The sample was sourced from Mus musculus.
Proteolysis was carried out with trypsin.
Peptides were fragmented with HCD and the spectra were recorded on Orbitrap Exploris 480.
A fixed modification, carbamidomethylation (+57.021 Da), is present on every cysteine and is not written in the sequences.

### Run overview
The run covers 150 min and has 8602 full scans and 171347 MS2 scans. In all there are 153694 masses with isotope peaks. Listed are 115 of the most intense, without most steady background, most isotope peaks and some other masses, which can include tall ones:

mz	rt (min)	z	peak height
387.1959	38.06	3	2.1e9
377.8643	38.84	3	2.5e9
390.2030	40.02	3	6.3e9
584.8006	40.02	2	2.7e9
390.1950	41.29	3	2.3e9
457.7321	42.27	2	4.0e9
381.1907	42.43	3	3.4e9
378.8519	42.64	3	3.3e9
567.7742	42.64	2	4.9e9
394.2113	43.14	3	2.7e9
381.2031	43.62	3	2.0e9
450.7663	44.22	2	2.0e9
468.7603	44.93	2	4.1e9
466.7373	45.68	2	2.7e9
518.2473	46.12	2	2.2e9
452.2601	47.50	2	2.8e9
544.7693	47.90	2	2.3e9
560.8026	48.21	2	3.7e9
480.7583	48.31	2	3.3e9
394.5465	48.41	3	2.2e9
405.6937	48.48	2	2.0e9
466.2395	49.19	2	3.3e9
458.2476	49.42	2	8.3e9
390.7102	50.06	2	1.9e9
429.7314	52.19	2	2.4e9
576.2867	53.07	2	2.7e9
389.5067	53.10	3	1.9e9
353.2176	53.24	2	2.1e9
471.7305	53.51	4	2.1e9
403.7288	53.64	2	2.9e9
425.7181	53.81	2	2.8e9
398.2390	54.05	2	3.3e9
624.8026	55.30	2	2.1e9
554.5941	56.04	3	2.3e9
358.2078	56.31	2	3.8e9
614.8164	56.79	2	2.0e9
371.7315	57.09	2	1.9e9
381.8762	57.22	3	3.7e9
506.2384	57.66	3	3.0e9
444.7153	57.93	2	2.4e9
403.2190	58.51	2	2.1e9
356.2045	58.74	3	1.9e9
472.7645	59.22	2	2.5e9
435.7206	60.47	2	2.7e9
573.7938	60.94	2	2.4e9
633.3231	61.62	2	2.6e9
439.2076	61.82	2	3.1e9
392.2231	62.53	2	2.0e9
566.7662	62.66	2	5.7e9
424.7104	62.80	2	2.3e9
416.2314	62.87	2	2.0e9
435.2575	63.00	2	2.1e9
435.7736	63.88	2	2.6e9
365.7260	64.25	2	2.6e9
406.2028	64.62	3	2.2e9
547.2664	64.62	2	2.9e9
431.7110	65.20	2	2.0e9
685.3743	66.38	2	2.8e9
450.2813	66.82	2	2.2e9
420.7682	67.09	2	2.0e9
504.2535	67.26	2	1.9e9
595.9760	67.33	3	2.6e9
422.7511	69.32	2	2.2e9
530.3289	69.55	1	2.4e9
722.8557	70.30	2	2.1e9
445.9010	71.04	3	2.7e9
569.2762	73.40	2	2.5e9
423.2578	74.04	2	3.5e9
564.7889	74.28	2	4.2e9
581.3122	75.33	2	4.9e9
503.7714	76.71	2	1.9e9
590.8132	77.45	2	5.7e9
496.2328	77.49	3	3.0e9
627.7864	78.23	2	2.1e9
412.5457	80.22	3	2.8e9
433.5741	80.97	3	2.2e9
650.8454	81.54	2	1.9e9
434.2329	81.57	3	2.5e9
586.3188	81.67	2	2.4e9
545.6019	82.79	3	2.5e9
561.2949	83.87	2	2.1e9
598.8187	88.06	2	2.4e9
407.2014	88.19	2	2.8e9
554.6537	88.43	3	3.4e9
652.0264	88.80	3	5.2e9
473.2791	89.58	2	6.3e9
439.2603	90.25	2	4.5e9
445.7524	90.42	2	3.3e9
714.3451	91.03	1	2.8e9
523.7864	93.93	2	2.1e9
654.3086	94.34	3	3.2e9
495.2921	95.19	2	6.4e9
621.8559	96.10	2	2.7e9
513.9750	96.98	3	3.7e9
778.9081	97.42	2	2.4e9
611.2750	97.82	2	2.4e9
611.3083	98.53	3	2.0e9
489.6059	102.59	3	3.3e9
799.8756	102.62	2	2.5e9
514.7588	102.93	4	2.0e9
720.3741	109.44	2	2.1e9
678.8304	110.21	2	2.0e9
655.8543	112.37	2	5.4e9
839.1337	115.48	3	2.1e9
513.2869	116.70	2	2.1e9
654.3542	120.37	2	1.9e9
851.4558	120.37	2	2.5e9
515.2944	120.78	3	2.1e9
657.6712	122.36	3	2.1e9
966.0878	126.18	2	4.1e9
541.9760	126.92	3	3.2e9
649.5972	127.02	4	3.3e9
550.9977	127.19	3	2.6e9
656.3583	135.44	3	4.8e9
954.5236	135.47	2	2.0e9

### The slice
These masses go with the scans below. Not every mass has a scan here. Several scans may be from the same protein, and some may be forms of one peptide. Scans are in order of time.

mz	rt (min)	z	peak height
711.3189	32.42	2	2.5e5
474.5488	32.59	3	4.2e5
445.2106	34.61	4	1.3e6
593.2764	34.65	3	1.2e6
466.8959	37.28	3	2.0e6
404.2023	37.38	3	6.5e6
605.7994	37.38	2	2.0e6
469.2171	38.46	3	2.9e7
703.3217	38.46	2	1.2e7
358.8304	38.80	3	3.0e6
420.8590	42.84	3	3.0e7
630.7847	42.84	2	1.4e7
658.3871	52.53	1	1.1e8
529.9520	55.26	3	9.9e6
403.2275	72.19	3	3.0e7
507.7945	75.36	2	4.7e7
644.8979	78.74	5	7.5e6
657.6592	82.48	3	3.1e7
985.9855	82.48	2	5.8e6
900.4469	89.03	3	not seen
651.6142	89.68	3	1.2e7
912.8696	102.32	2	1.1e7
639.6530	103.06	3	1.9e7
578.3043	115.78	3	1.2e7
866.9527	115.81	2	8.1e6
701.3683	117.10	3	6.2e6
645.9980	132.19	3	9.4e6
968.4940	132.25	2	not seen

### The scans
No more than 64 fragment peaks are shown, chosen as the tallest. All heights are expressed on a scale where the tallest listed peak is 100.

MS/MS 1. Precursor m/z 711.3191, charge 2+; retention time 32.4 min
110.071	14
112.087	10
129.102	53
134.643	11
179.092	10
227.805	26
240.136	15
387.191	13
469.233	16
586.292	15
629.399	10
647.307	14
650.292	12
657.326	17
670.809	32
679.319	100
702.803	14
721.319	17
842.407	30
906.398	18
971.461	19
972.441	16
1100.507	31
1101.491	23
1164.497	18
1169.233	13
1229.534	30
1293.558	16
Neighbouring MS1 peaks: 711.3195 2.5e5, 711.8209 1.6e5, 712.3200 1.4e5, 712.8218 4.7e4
Peptide: KEEEGQAGAAEM[Oxidation]R
Assignment confidence: almost certain
Marked peaks: {"imm(R-NH3)": 112.087, "b2-H2O": 240.136, "b3": 387.191, "y6": 650.292, "precursor-NH3²⁺": 702.803, "y7": 721.319, "y9": 906.398, "b10": 971.461, "b11": 1100.507, "y11": 1164.497, "b12-H2O": 1229.534, "y12": 1293.558}

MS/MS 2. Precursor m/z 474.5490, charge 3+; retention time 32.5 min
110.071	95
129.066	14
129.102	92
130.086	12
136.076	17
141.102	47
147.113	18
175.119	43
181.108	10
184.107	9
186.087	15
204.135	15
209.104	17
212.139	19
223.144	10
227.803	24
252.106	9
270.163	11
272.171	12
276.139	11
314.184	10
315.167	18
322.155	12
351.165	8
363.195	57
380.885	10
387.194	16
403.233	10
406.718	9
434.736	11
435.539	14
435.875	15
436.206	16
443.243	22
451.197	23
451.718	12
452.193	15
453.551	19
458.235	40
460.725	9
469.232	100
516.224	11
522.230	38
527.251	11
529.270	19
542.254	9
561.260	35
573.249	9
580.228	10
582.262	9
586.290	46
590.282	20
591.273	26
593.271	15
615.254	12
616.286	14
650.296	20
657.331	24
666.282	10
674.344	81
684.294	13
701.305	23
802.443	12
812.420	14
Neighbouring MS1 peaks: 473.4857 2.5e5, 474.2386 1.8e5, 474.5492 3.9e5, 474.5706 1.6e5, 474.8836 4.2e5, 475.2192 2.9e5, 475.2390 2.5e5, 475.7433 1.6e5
Peptide: KEEEGQAGAAEM[Oxidation]R
Assignment confidence: almost certain
Marked peaks: {"y1": 175.119, "y2": 322.155, "b6²⁺": 351.165, "b3": 387.194, "y3": 451.197, "y4-CH4SO": 458.235, "b4": 516.224, "y4": 522.230, "y5-CH4SO": 529.270, "b5": 573.249, "y6-CH4SO": 586.290, "y5": 593.271, "b12-H2O²⁺": 615.254, "y6": 650.296, "y7-CH4SO": 657.331, "b6-NH3": 684.294, "b6": 701.305}

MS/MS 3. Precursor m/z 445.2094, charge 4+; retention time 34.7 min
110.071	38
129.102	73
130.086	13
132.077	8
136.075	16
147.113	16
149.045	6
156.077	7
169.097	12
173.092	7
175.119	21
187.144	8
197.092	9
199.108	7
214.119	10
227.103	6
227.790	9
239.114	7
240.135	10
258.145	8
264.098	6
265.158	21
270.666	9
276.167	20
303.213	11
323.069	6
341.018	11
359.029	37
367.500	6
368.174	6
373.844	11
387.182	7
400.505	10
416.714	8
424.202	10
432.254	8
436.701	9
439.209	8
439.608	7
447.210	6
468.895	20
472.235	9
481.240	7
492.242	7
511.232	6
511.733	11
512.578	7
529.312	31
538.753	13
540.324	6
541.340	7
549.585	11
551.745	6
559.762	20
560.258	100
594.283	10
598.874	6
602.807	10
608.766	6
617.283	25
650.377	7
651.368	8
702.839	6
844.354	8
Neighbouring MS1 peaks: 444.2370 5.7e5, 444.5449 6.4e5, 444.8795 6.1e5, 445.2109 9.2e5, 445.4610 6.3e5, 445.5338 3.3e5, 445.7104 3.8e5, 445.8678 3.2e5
Peptide: NQMAEKDEYEHKQK
Assignment confidence: almost certain
Marked peaks: {"imm(H)": 110.071, "y1-H2O": 129.102, "y1-NH3": 130.086, "imm(Y)": 136.075, "y1": 147.113, "y2-NH3": 258.145, "y4²⁺": 270.666, "y6²⁺": 416.714, "y11³⁺": 468.895, "y7-H2O²⁺": 472.235, "y7²⁺": 481.240, "y12³⁺": 512.578, "y8²⁺": 538.753, "y4": 540.324, "y9-NH3²⁺": 594.283, "y9²⁺": 602.807, "y11²⁺": 702.839}

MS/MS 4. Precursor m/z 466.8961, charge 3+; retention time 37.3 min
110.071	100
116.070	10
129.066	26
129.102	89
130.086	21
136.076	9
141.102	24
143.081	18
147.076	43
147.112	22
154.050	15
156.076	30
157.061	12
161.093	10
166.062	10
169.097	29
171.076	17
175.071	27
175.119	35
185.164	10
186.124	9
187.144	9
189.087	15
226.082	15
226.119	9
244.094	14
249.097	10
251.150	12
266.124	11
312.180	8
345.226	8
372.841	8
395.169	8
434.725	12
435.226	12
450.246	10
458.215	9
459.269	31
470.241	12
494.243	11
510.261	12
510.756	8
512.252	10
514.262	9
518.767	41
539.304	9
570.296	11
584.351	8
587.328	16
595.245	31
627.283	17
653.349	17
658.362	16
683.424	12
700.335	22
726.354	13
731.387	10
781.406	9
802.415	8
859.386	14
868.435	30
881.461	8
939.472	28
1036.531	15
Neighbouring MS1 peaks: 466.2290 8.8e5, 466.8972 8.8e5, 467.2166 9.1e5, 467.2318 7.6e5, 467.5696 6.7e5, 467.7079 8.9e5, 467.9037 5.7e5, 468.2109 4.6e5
Peptide: SSSTPASQNNLRH
Assignment confidence: almost certain
Marked peaks: {"imm(H)": 110.071, "a2": 147.076, "y1": 156.076, "b2-H2O": 157.061, "b2": 175.071, "b3-H2O": 244.094, "y2": 312.180, "y7²⁺": 434.725, "y7²⁺ isotope": 435.226, "y8²⁺": 470.241, "y9²⁺": 518.767, "y4": 539.304, "y5": 653.349, "y6": 781.406, "y7": 868.435, "y8": 939.472, "y9": 1036.531}

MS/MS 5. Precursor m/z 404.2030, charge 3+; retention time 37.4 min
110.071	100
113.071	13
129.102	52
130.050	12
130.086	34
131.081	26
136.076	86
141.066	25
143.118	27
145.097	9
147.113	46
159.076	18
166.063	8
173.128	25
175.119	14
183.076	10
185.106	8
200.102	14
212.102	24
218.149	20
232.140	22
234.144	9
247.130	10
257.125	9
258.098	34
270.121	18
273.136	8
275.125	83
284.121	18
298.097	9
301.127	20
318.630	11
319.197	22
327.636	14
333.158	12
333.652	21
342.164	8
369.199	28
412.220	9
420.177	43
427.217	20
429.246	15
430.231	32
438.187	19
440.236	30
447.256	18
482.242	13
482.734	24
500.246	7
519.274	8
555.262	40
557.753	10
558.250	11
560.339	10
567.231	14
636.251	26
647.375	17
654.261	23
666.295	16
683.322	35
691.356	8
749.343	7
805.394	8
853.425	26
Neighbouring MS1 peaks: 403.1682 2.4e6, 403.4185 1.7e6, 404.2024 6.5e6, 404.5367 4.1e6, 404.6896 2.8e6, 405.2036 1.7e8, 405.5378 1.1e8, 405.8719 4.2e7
Peptide: GTAQGLQDAHGR
Assignment confidence: almost certain
Marked peaks: {"imm(H)": 110.071, "a2": 131.081, "b2-H2O": 141.066, "b2": 159.076, "y1": 175.119, "y3²⁺": 185.106, "b3-H2O": 212.102, "y2": 232.140, "int(AQG)": 257.125, "y6-H2O²⁺": 333.158, "y6-NH3²⁺": 333.652, "y6²⁺": 342.164, "y3": 369.199, "y8²⁺": 427.217, "y4": 440.236, "y9-H2O²⁺": 482.242, "y9-NH3²⁺": 482.734, "y5": 555.262, "y6-NH3": 666.295, "y6": 683.322, "y8": 853.425}

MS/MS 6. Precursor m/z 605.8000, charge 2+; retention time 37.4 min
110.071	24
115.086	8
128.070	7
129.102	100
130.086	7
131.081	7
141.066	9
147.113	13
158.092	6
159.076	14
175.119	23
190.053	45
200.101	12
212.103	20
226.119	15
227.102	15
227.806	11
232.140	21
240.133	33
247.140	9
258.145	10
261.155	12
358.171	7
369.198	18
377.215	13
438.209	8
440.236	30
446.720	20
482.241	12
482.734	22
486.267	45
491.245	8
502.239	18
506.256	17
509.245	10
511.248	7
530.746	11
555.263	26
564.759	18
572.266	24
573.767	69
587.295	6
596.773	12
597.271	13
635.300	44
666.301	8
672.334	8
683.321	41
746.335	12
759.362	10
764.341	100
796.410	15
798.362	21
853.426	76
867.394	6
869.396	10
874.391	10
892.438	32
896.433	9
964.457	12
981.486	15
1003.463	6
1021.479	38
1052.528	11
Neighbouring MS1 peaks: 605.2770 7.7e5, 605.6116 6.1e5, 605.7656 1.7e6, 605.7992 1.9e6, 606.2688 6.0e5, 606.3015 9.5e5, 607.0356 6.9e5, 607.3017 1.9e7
The same neutral mass as scan 5, at another charge and at about the same time. Shared peaks include that scan's b2, y1, y2, y3, y4, y5, y6 and y8.
Peptide: GTAQGLQDAHGR
Assignment confidence: almost certain
Marked peaks: {"imm(H)": 110.071, "a2": 131.081, "b2-H2O": 141.066, "y1-NH3": 158.092, "b2": 159.076, "y1": 175.119, "b3-H2O": 212.103, "y2": 232.140, "b4": 358.171, "y3": 369.198, "y4": 440.236, "y9-H2O²⁺": 482.241, "y9-NH3²⁺": 482.734, "y9²⁺": 491.245, "b6-NH3": 511.248, "y5": 555.263, "y6-NH3": 666.301, "y6": 683.321, "y7": 796.410, "y8": 853.426, "y9-NH3": 964.457, "y9": 981.486, "y10": 1052.528}
Likely interfering peptide: KAEQDPEAADSGEPQNK, charge 3, m/z 605.28; its peaks: y1 147.113, y2 261.155, y4 486.267, b5 572.266, y6 672.334, y7 759.362, b7 798.362, b8 869.396, y8 874.391

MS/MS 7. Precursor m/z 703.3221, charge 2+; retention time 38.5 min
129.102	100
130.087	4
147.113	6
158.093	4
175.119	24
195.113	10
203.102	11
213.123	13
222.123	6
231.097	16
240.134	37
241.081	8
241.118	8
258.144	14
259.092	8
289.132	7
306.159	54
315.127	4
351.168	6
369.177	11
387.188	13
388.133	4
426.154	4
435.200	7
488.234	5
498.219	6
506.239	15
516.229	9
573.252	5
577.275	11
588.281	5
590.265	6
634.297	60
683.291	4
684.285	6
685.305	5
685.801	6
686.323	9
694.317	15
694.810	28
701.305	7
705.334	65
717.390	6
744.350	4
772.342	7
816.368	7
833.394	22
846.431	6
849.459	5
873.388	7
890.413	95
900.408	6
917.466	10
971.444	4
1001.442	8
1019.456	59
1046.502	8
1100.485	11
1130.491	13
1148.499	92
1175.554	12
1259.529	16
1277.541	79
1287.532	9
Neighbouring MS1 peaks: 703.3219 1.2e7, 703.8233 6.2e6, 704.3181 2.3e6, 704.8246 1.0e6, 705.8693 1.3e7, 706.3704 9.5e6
Relative to scan 1, this peptide measures about 15.99 Da lighter. The peaks in common include scan 1's b3, b10 and b11. Moved by the same mass: that scan's y6 to 634.297, y7 to 705.334, y9 to 890.413, y11 to 1148.499, y12 to 1277.541.
Peptide: KEEEGQAGAAEMR
Assignment confidence: almost certain
Marked peaks: {"y1-NH3": 158.093, "y1": 175.119, "int(EE-CO)": 231.097, "b2-H2O": 240.134, "int(EE-H2O)": 241.081, "b2-NH3": 241.118, "b2": 258.144, "int(EE)": 259.092, "y2-NH3": 289.132, "y2": 306.159, "int(EGQ)": 315.127, "b3-H2O": 369.177, "b3": 387.188, "int(EEE)": 388.133, "y3": 435.200, "a4": 488.234, "b4-H2O": 498.219, "y4": 506.239, "b4": 516.229, "b5": 573.252, "y5": 577.275, "y6": 634.297, "b6-NH3": 684.285, "precursor-H2O²⁺": 694.317, "precursor-NH3²⁺": 694.810, "b6": 701.305, "y7": 705.334, "a7": 744.350, "b7": 772.342, "y8-NH3": 816.368, "y8": 833.394, "y9-NH3": 873.388, "y9": 890.413, "b9": 900.408, "b10": 971.444, "y10-H2O": 1001.442, "y10": 1019.456, "b11": 1100.485, "y11-H2O": 1130.491, "y11": 1148.499, "y12-H2O": 1259.529, "y12": 1277.541}

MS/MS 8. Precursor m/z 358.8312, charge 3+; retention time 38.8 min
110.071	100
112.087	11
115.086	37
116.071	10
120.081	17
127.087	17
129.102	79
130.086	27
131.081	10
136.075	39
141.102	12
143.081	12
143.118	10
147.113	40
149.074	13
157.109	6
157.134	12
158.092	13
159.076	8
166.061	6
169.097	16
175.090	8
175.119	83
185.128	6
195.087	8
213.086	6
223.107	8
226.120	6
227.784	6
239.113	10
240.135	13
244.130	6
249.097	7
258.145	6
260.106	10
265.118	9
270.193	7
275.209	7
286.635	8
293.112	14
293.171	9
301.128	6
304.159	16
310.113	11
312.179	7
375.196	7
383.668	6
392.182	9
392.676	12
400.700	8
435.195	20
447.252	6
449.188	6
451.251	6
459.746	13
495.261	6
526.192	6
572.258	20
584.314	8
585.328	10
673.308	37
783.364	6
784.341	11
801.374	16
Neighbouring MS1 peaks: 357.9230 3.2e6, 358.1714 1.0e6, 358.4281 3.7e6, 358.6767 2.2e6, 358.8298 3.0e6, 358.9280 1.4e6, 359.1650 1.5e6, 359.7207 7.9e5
Peptide: AAMQTHMER
Assignment confidence: almost certain
Marked peaks: {"imm(H)": 110.071, "imm(R-NH3)": 112.087, "a2": 115.086, "b2": 143.081, "y1-H2O": 157.109, "y1-NH3": 158.092, "y1": 175.119, "int(TH)": 239.113, "int(MQ)": 260.106, "y4²⁺": 286.635, "y2": 304.159, "y6-H2O²⁺": 392.182, "y6-NH3²⁺": 392.676, "y3": 435.195, "y4": 572.258, "y5": 673.308, "y6-H2O": 783.364, "y6-NH3": 784.341, "y6": 801.374}

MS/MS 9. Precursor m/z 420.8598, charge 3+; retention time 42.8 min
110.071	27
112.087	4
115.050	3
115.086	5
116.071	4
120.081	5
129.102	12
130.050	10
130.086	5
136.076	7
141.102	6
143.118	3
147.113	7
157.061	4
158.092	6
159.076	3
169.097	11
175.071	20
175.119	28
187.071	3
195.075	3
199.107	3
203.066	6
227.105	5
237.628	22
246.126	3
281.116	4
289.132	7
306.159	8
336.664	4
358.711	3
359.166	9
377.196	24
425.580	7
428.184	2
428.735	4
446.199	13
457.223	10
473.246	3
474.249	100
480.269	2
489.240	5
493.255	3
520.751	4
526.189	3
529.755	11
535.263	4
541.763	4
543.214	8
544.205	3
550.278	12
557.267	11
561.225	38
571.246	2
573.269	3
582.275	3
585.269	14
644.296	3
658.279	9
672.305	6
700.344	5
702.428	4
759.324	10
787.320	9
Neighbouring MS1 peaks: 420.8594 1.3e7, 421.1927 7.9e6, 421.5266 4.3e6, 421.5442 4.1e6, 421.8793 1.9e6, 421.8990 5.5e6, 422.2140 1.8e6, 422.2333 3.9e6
Peptide: DSSRDPEPAMR
Assignment confidence: almost certain
Marked peaks: {"imm(R-NH3)": 112.087, "int(PA-CO)": 141.102, "y1-NH3": 158.092, "int(PA)": 169.097, "a2": 175.071, "y1": 175.119, "b2": 203.066, "y4²⁺": 237.628, "b5²⁺": 281.116, "y2-NH3": 289.132, "y2": 306.159, "int(SRD)": 359.166, "y3": 377.196, "b4-H2O": 428.184, "b4": 446.199, "y4-NH3": 457.223, "y4": 474.249, "y9-H2O²⁺": 520.751, "y9²⁺": 529.755, "b5-H2O": 543.214, "b5": 561.225, "y10²⁺": 573.269, "b6": 658.279, "y6": 700.344, "a7": 759.324, "b7": 787.320}

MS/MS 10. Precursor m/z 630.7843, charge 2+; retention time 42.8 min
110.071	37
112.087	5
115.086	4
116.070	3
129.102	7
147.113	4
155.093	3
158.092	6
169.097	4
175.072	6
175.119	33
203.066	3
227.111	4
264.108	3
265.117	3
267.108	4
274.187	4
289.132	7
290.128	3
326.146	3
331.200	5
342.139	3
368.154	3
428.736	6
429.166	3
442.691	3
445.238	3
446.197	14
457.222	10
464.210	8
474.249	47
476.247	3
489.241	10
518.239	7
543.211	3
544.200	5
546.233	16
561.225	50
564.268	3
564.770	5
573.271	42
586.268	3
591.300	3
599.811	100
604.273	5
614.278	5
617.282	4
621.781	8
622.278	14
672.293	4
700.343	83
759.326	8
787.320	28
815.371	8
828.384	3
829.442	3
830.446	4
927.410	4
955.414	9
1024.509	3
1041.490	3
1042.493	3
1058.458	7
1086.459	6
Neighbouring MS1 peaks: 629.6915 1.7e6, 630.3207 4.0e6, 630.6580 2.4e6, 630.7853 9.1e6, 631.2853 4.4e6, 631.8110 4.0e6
Same neutral mass as scan 9, at another charge and at about the same time. Shared peaks include that scan's b2, b4, b5, b7, y1, y4, y6 and y10²⁺.
Peptide: DSSRDPEPAMR
Assignment confidence: almost certain
Marked peaks: {"imm(R-NH3)": 112.087, "y1-NH3": 158.092, "int(PA)": 169.097, "a2": 175.072, "y1": 175.119, "b2": 203.066, "y2-NH3": 289.132, "b8²⁺": 442.691, "b4": 446.197, "y4-NH3": 457.222, "y4": 474.249, "b5-H2O": 543.211, "b5-NH3": 544.200, "b5": 561.225, "y10-H2O²⁺": 564.268, "y10²⁺": 573.271, "y5-NH3": 586.268, "precursor-H2O²⁺": 621.781, "precursor-NH3²⁺": 622.278, "y6": 700.343, "a7": 759.326, "b7": 787.320, "y7": 815.371, "a9": 927.410, "b9": 955.414, "a10": 1058.458, "b10": 1086.459}
Likely interfering peptide: STHPVTAHGTAPSTVNPSK, charge 3, m/z 630.32; its peaks: y1 147.113, b3 326.146, y3 331.200, y4 445.238, y8 829.442

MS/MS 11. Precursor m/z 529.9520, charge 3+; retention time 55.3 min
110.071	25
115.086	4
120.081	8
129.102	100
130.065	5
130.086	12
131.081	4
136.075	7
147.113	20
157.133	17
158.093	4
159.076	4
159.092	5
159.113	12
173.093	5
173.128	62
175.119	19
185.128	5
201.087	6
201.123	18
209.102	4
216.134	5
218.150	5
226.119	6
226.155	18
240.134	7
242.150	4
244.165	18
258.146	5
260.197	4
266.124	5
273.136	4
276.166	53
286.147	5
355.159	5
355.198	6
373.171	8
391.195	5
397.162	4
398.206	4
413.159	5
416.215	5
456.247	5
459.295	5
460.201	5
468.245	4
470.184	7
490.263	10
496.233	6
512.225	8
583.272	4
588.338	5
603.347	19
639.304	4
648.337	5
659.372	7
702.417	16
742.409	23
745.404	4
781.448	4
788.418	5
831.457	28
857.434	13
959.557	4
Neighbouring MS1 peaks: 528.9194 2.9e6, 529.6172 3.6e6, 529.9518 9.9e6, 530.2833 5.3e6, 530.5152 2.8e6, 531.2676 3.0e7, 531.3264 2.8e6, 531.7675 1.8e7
Peptide: VKKEWEEAELQAK
Assignment confidence: highly likely
Marked peaks: {"y1-H2O": 129.102, "y1-NH3": 130.086, "y1": 147.113, "imm(W)": 159.092, "y2-NH3": 201.123, "y2": 218.150, "y4": 459.295, "y5": 588.338, "y6": 659.372, "y7": 788.418}
Likely interfering peptide: ASKEDPKEVLVDTR, charge 3, m/z 529.62; its peaks: b2 159.076, y1 175.119, y2 276.166, y3 391.195, b4 416.215, y4 490.263, y5 603.347, y6 702.417, y7 831.457, y8 959.557

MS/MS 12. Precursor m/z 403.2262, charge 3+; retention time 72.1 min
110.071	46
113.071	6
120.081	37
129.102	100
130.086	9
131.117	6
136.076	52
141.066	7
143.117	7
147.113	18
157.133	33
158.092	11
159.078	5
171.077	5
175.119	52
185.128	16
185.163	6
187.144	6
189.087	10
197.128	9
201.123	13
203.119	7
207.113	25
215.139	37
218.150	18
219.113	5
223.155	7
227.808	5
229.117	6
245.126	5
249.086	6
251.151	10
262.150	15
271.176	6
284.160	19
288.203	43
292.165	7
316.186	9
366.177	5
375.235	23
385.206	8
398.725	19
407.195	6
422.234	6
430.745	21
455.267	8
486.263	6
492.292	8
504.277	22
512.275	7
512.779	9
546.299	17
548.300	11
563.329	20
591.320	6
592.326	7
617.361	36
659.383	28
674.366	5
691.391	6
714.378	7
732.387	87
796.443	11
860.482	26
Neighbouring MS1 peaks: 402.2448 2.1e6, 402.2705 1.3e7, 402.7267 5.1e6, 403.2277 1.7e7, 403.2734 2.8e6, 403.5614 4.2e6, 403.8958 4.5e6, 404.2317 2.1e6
Peptide: LAYKDLEISR
Assignment confidence: almost certain
Marked peaks: {"imm(Y)": 136.076, "a2": 157.133, "y1-NH3": 158.092, "y1": 175.119, "b2": 185.128, "y2-NH3": 245.126, "y2": 262.150, "y3": 375.235, "int(YKD)": 407.195, "y7-NH3²⁺": 422.234, "y7²⁺": 430.745, "y4-H2O": 486.263, "y4": 504.277, "y8²⁺": 512.275, "y8²⁺ isotope": 512.779, "y5": 617.361, "y6-H2O": 714.378, "y6": 732.387, "y7": 860.482}

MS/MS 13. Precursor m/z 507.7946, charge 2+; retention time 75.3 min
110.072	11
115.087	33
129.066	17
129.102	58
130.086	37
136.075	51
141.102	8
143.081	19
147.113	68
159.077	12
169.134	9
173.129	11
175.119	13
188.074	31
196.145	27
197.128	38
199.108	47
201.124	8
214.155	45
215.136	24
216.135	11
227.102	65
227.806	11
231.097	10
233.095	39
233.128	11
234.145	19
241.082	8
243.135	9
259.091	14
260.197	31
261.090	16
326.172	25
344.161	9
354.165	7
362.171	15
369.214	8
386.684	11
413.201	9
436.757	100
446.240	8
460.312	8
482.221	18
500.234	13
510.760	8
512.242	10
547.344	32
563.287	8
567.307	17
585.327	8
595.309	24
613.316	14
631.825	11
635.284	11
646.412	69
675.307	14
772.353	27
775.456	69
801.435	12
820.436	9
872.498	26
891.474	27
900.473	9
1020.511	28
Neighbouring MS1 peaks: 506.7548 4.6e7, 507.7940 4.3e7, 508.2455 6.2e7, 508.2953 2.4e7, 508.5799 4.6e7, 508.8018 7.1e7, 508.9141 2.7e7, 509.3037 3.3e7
Peptide: AAPEVSSIIK
Assignment confidence: almost certain
Marked peaks: {"a2": 115.087, "y1-H2O": 129.102, "y1-NH3": 130.086, "b2": 143.081, "y1": 147.113, "y2": 260.197, "int(PEV)": 326.172, "int(PEVS)": 413.201, "y8²⁺": 436.757, "y4": 460.312, "int(PEVSS)": 500.234, "y5": 547.344, "int(PEVSSI)": 613.316, "y6": 646.412, "y7": 775.456}

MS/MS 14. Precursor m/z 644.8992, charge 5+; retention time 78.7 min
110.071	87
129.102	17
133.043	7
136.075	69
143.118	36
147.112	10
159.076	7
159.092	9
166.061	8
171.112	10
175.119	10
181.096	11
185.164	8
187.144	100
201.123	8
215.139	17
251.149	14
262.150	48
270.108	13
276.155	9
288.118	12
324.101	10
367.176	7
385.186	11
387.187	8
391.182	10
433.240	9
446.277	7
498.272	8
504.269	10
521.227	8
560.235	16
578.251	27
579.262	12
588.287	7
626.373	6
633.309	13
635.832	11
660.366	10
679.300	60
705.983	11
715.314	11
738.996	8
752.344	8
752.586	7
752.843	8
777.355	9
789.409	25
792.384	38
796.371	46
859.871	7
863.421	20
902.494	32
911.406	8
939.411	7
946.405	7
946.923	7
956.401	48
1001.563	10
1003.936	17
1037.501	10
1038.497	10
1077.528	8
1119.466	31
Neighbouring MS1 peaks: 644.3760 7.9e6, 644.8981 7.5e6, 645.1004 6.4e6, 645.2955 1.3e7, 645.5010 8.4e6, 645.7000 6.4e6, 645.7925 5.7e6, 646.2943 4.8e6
Peptide: TLDAHEDKVWGLHCSQLDDHAITGGSDSR
Assignment confidence: highly likely
Marked peaks: {"imm(H)": 110.071, "imm(C(cam))": 133.043, "imm(W)": 159.092, "y1": 175.119, "a2": 187.144, "b2": 215.139, "y2": 262.150, "y5": 521.227, "y6": 578.251, "y7": 679.300, "y8": 792.384, "y16²⁺": 859.871, "y9": 863.421}

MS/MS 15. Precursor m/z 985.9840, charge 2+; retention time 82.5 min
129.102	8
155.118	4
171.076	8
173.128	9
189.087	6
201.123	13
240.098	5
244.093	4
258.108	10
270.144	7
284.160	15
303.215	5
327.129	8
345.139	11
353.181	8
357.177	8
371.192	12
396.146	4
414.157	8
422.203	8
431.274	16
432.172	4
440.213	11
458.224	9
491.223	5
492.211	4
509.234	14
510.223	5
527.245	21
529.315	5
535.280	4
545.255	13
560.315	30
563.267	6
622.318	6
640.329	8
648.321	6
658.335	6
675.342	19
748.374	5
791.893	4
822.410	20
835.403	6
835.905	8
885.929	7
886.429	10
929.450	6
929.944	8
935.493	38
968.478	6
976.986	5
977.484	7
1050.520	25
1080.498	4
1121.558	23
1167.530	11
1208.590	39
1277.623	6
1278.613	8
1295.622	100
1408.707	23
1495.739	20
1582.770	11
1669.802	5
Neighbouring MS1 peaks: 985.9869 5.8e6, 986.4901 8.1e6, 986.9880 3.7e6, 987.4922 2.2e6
Peptide: LSTSSSISSADLFDEQRK
Assignment confidence: almost certain
Marked peaks: {"y1-H2O": 129.102, "int(ST-H2O)": 171.076, "a2": 173.128, "int(ST)": 189.087, "b2": 201.123, "int(EQ-H2O)": 240.098, "int(EQ)": 258.108, "b3-H2O": 284.160, "y2": 303.215, "b4-H2O": 371.192, "y3": 431.274, "b5-H2O": 458.224, "b6-H2O": 545.255, "y4": 560.315, "b6": 563.267, "y11²⁺": 648.321, "b7-H2O": 658.335, "y5": 675.342, "y13²⁺": 748.374, "y14²⁺": 791.893, "y6": 822.410, "y15²⁺": 835.403, "y15²⁺ isotope": 835.905, "y16²⁺": 885.929, "y16²⁺ isotope": 886.429, "y17²⁺": 929.450, "y17²⁺ isotope": 929.944, "y7": 935.493, "precursor-H2O²⁺": 976.986, "precursor-H2O²⁺ isotope": 977.484, "y8": 1050.520, "y9": 1121.558, "y10": 1208.590, "y11-H2O": 1277.623, "b13-H2O": 1278.613, "y11": 1295.622, "y12": 1408.707, "y13": 1495.739, "y14": 1582.770, "y15": 1669.802}

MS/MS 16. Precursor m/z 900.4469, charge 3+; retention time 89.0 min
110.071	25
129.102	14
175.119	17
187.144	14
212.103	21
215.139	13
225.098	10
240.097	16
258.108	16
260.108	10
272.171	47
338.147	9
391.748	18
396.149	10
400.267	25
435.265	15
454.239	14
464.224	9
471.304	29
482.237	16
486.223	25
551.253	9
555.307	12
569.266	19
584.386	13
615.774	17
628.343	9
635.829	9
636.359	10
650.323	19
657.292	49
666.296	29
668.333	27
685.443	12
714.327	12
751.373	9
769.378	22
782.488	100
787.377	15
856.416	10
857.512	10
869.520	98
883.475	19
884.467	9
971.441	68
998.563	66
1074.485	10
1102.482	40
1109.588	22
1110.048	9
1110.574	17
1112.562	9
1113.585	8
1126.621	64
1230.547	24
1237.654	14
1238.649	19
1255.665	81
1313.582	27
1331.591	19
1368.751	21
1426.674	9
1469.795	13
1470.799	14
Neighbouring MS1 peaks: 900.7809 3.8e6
Peptide: SGISHSVTSDMQTIEQESPTLAKPR
Assignment confidence: almost certain
Marked peaks: {"imm(H)": 110.071, "y1": 175.119, "int(TI-CO)": 187.144, "int(TI)": 215.139, "int(SH)": 225.098, "int(EQ-H2O)": 240.097, "int(EQ)": 258.108, "int(MQ)": 260.108, "y2": 272.171, "y7²⁺": 391.748, "y3": 400.267, "y8²⁺": 435.265, "a5": 454.239, "b5-H2O": 464.224, "y4": 471.304, "b5": 482.237, "b10²⁺": 486.223, "b6-H2O": 551.253, "y10-NH3²⁺": 555.307, "b6": 569.266, "y5": 584.386, "b12²⁺": 615.774, "b7-H2O": 650.323, "b13-H2O²⁺": 657.292, "b13²⁺": 666.296, "b7": 668.333, "b14-NH3²⁺": 714.327, "b8-H2O": 751.373, "b8": 769.378, "y7": 782.488, "b9": 856.416, "y8": 869.520, "b10": 971.441, "y9": 998.563, "a11": 1074.485, "b11": 1102.482, "y10-NH3": 1109.588, "y10": 1126.621, "b12": 1230.547, "y11-H2O": 1237.654, "y11-NH3": 1238.649, "y11": 1255.665, "b13-H2O": 1313.582, "b13": 1331.591, "y12": 1368.751, "b14-H2O": 1426.674, "y13": 1469.795, "y13 isotope": 1470.799}

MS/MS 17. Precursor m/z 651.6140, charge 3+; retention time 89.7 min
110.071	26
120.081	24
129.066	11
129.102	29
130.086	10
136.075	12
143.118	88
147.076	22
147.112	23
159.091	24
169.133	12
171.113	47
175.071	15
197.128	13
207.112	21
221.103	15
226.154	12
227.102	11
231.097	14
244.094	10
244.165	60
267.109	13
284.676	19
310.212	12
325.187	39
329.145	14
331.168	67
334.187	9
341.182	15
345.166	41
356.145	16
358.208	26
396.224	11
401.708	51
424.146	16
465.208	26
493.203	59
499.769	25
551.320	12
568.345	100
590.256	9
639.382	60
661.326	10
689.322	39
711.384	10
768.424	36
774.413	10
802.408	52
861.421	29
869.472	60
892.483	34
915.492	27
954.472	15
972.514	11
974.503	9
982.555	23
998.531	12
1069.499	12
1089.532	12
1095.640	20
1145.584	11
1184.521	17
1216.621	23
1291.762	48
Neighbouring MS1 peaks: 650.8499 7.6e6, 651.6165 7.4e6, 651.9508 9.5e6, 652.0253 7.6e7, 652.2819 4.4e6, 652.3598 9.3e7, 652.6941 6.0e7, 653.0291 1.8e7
Peptide: SSSFSSWDDGADSYWKK
Assignment confidence: highly likely
Marked peaks: {"imm(F)": 120.081, "y1-H2O": 129.102, "y1-NH3": 130.086, "imm(Y)": 136.075, "a2": 147.076, "y1": 147.112, "imm(W)": 159.091, "b2": 175.071, "b3-H2O": 244.094, "y5": 711.384, "y8": 954.472, "y9": 1069.499, "y10": 1184.521}
Likely interfering peptide: VAPEEHPVLLTEAPLNPK, charge 3, m/z 652.03; its peaks: b2 171.113, y2 244.165, y3 358.208, y5 568.345, y6 639.382, y7 768.424, y8 869.472, b9 972.514, y9 982.555, y10 1095.640, y12 1291.762

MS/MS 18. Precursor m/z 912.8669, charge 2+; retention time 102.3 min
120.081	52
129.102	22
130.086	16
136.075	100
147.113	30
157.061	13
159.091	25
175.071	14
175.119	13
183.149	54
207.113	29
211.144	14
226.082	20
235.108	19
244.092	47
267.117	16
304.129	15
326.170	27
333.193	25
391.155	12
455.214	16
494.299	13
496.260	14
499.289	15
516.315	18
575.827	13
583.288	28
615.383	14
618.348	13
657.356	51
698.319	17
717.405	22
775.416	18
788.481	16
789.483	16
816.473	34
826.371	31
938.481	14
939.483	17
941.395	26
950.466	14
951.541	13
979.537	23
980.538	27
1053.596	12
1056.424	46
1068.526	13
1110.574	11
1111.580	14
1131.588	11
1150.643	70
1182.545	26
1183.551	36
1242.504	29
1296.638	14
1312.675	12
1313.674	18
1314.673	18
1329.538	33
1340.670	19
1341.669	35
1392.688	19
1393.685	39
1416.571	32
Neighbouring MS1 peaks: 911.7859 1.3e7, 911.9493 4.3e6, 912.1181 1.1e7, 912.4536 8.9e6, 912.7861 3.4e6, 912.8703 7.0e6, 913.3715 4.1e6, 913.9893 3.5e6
Compared with scan 17, the neutral mass is about 128.10 Da lighter. The peaks in common include scan 17's b2 and y1. Shifted by that mass: scan 17's y5 to 583.288 (y4 here), y8 to 826.371 (y7 here), y9 to 941.395 (y8 here), y10 to 1056.424 (y9 here).
Peptide: SSSFSSWDDGADSYWK
Assignment confidence: almost certain
Marked peaks: {"imm(F)": 120.081, "y1-H2O": 129.102, "y1-NH3": 130.086, "imm(Y)": 136.075, "y1": 147.113, "b2-H2O": 157.061, "imm(W)": 159.091, "b2": 175.071, "b3-H2O": 244.092, "y2": 333.193, "y3": 496.260, "y4": 583.288, "y5": 698.319, "y7": 826.371, "y8": 941.395, "y9": 1056.424, "y10": 1242.504, "y11": 1329.538, "y12": 1416.571}
Likely interfering peptide: KRGFEVVYMTEPIDEYCVQQLK, charge 3, m/z 911.45; its peaks: y4 516.315, y5 615.383, b6 717.405, y6 775.416, b7 816.473, y7 938.481, b8 979.537, b9 1110.574, y9 1182.545, b11 1340.670, y11 1392.688

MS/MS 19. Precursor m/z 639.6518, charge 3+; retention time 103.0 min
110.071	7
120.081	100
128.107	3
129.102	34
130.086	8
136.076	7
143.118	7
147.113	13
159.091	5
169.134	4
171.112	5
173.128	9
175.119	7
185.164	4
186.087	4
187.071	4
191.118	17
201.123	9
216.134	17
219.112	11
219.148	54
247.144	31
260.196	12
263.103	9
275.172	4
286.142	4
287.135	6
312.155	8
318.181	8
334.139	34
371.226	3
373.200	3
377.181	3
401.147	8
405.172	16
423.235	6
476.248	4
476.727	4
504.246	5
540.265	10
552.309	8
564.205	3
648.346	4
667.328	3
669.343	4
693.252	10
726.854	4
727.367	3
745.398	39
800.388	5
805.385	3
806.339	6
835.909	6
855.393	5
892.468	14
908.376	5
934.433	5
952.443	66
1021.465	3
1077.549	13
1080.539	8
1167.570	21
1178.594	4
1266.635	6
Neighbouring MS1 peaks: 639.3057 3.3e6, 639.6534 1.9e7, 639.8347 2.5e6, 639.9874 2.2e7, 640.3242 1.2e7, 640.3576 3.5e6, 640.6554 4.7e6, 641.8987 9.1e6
Peptide: VFAFDAVSKPGMDYELK
Assignment confidence: almost certain
Marked peaks: {"imm(F)": 120.081, "y1-H2O": 129.102, "y1-NH3": 130.086, "imm(Y)": 136.076, "int(AV-CO)": 143.118, "y1": 147.113, "int(AV)": 171.112, "int(DA)": 187.071, "int(FA-CO)": 191.118, "int(SK)": 216.134, "int(FA)": 219.112, "a2": 219.148, "b2": 247.144, "y2": 260.196, "int(FD)": 263.103, "int(DAV)": 286.142, "b3": 318.181, "int(AFD)": 334.139, "y3-H2O": 371.226, "int(PGMD)": 401.147, "y8²⁺": 476.727, "y4": 552.309, "y5": 667.328, "y12²⁺": 669.343, "int(PGMDYE)": 693.252, "y13²⁺": 726.854, "y14²⁺": 800.388, "y15²⁺": 835.909, "y7": 855.393, "y8-H2O": 934.433, "y8": 952.443, "y9": 1080.539, "y10": 1167.570, "y11": 1266.635}
Likely interfering peptide: VTGQFPWSSLR, charge 2, m/z 639.34; its peaks: y1 175.119, b2 201.123, y5 648.346, y6 745.398, y7 892.468, y9 1077.549, y10 1178.594

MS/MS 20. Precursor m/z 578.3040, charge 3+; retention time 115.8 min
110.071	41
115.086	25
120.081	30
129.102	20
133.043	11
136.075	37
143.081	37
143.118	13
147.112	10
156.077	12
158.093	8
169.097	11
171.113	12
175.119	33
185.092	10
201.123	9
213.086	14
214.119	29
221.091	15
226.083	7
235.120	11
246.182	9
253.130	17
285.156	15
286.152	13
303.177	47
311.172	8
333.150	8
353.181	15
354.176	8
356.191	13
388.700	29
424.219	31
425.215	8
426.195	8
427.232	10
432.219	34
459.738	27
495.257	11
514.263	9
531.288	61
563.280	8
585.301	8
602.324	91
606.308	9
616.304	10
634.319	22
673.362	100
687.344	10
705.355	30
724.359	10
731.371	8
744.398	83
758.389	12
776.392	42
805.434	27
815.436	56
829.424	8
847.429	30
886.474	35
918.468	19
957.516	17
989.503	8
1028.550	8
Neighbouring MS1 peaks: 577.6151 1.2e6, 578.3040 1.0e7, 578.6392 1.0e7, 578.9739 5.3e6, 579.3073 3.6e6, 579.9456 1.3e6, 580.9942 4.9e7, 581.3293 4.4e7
Peptide: YGLSAAAAAAAAAAAVEQR
Assignment confidence: almost certain
Marked peaks: {"int(AA-CO)": 115.086, "imm(Y)": 136.075, "int(AA)": 143.081, "int(GL-CO)": 143.118, "y1-NH3": 158.093, "int(GL)": 171.113, "y1": 175.119, "int(LS)": 201.123, "int(AAA)": 214.119, "b2": 221.091, "int(AAAA)": 285.156, "y2-NH3": 286.152, "y2": 303.177, "y3": 432.219, "y4-NH3": 514.263, "y4": 531.288, "b6": 563.280, "y5-NH3": 585.301, "y5": 602.324, "b7-H2O": 616.304, "b7": 634.319, "y6": 673.362, "b8-H2O": 687.344, "b8": 705.355, "y7": 744.398, "b9-H2O": 758.389, "b9": 776.392, "y8": 815.436, "b10-H2O": 829.424, "b10": 847.429, "y9": 886.474, "b11": 918.468, "y10": 957.516, "b12": 989.503, "y11": 1028.550}

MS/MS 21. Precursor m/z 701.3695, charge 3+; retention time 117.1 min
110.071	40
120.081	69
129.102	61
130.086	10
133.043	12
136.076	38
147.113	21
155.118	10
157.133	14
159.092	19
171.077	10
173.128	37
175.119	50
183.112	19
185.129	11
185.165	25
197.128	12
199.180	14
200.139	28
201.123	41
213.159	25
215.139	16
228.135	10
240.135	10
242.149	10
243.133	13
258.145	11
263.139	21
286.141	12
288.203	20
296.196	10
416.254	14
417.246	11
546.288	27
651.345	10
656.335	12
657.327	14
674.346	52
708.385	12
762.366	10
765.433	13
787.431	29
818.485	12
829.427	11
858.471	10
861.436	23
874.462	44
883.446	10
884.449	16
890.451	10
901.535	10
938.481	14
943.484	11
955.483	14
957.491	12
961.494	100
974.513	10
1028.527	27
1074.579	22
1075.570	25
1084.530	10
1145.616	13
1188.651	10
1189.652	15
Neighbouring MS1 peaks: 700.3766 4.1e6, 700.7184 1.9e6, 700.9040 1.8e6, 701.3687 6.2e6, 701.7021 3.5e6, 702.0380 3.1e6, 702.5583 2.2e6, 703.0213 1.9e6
Peptide: ISLEKEEQALSSLQEELR
Assignment confidence: almost certain
Marked peaks: {"int(AL-CO)": 157.133, "a2": 173.128, "y1": 175.119, "b2-H2O": 183.112, "int(AL)": 185.129, "b2": 201.123, "int(LE-CO)": 215.139, "int(EK-H2O)": 240.135, "int(LQ)": 242.149, "int(LE)": 243.133, "int(EK)": 258.145, "y2": 288.203, "b3-H2O": 296.196, "y3": 417.246, "y4": 546.288, "y5-H2O": 656.335, "y5": 674.346, "y6": 787.431, "b7": 829.427, "y7": 874.462, "y8-H2O": 943.484, "b17-H2O²⁺": 955.483, "b8": 957.491, "y8": 961.494, "b9": 1028.527, "y9": 1074.579, "y10": 1145.616}

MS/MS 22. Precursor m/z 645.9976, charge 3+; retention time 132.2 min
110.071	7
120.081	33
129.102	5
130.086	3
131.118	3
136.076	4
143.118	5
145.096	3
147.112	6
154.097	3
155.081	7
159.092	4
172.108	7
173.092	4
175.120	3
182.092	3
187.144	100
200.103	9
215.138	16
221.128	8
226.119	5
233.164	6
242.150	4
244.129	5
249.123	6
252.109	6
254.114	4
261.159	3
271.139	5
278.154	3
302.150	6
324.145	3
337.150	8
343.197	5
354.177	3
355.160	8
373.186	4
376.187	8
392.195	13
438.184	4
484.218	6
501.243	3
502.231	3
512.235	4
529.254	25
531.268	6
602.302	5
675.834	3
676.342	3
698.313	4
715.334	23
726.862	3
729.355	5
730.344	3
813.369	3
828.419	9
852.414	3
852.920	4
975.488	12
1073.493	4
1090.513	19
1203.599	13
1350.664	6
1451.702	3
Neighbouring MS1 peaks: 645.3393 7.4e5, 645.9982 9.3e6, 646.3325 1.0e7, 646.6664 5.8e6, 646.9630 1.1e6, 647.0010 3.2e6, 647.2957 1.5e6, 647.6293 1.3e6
Peptide: TLQAATFLDFLWHNMK
Assignment confidence: almost certain
Marked peaks: {"imm(H)": 110.071, "imm(F)": 120.081, "y1-H2O": 129.102, "y1-NH3": 130.086, "int(AT-CO)": 145.096, "y1": 147.112, "int(AT-H2O)": 155.081, "imm(W)": 159.092, "int(QA-CO)": 172.108, "int(AT)": 173.092, "a2": 187.144, "int(QA)": 200.103, "b2": 215.138, "int(TF-CO)": 221.128, "int(AAT-H2O)": 226.119, "int(FL-CO)": 233.164, "int(LQ)": 242.150, "int(AAT)": 244.129, "int(TF)": 249.123, "int(HN)": 252.109, "int(FL)": 261.159, "int(QAA)": 271.139, "y2": 278.154, "int(WH)": 324.145, "b3": 343.197, "int(FLD)": 376.187, "y3": 392.195, "int(WHN)": 438.184, "y4": 529.254, "y9²⁺": 602.302, "y10²⁺": 675.834, "y10²⁺ isotope": 676.342, "y5-NH3": 698.313, "y5": 715.334, "y6": 828.419, "y14-H2O²⁺": 852.414, "y14-NH3²⁺": 852.920, "y7": 975.488, "y8-NH3": 1073.493, "y8": 1090.513, "y9": 1203.599, "y10": 1350.664, "y11": 1451.702}

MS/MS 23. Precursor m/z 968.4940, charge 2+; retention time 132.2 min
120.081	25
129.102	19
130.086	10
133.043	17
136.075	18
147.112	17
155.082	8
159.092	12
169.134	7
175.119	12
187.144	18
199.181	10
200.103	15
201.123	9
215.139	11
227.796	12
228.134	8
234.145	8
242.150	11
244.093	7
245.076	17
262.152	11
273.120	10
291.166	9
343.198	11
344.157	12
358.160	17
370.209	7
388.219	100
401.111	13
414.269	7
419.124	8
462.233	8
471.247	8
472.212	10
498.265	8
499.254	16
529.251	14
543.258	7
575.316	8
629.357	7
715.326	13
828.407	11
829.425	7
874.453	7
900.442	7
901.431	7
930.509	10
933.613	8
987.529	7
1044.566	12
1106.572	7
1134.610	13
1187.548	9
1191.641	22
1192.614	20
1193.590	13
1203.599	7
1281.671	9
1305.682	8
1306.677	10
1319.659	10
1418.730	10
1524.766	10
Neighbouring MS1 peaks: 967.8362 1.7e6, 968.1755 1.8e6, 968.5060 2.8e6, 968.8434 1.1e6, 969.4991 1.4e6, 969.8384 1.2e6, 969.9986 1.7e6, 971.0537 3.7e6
The same neutral mass as scan 22, in a different charge state and at about the same time. Recurring here: scan 22's b2, b3, y1, y4, y5, y6 and y9.
Peptide: TLQAATFLDFLWHNMK
Assignment confidence: highly likely
Marked peaks: {"imm(F)": 120.081, "y1-H2O": 129.102, "y1-NH3": 130.086, "y1": 147.112, "imm(W)": 159.092, "a2": 187.144, "b2": 215.139, "b3": 343.198, "y4": 529.251, "y5": 715.326, "y6": 828.407, "y9": 1203.599}

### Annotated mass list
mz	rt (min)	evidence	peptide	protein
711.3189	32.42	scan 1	KEEEGQAGAAEM[Oxidation]R	Cdk5rap3
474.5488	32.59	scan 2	KEEEGQAGAAEM[Oxidation]R	Cdk5rap3
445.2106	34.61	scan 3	NQMAEKDEYEHKQK	Hspa2
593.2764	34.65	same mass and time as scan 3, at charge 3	NQMAEKDEYEHKQK	Hspa2
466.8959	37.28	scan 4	SSSTPASQNNLRH	Arl2bp
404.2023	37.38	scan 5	GTAQGLQDAHGR	Ankzf1
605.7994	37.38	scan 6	GTAQGLQDAHGR	Ankzf1
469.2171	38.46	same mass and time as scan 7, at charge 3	KEEEGQAGAAEMR	Cdk5rap3
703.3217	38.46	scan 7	KEEEGQAGAAEMR	Cdk5rap3
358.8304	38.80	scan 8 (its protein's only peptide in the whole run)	AAMQTHMER	Adat3 (rests on one peptide)
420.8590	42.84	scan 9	DSSRDPEPAMR	Arfgap3
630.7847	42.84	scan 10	DSSRDPEPAMR	Arfgap3
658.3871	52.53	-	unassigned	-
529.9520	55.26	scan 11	VKKEWEEAELQAK	Cdebp
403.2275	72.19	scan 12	LAYKDLEISR	Arfgap3
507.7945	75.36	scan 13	AAPEVSSIIK	Arfgap3
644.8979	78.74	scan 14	TLDAHEDKVWGLHCSQLDDHAITGGSDSR	Tbl3
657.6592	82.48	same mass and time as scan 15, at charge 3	LSTSSSISSADLFDEQRK	Arfgap3
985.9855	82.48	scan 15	LSTSSSISSADLFDEQRK	Arfgap3
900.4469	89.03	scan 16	SGISHSVTSDMQTIEQESPTLAKPR	Arfgap3
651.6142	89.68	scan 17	SSSFSSWDDGADSYWKK	Arfgap3
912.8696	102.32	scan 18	SSSFSSWDDGADSYWK	Arfgap3
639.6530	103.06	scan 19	VFAFDAVSKPGMDYELK	Irf2bpl
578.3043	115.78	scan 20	YGLSAAAAAAAAAAAVEQR	Irf2bpl
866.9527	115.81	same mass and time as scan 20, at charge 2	YGLSAAAAAAAAAAAVEQR	Irf2bpl
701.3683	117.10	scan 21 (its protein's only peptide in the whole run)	ISLEKEEQALSSLQEELR	Ccpg1 (rests on one peptide)
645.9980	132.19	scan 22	TLQAATFLDFLWHNMK	Tbl3
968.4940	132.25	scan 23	TLQAATFLDFLWHNMK	Tbl3

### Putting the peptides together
- Scans 9, 10, 12, 13, 15, 16, 17 and 18: 7 peptides of ADP-ribosylation factor GTPase-activating protein 3 (Arfgap3, Q9D8S3). These scans cover residues 206-215, 277-286, 314-338, 372-399 and 457-474 of its 523 residues.
- Scans 14, 22 and 23: 2 peptides of Transducin beta-like protein 3 (Tbl3, Q8C4J7). These scans cover residues 600-628 and 774-789 of its 801 residues.
- Scans 19 and 20: 2 peptides of Probable E3 ubiquitin-protein ligase IRF2BPL (Irf2bpl, Q8K3X4). These scans cover residues 130-148 and 381-397 of its 775 residues.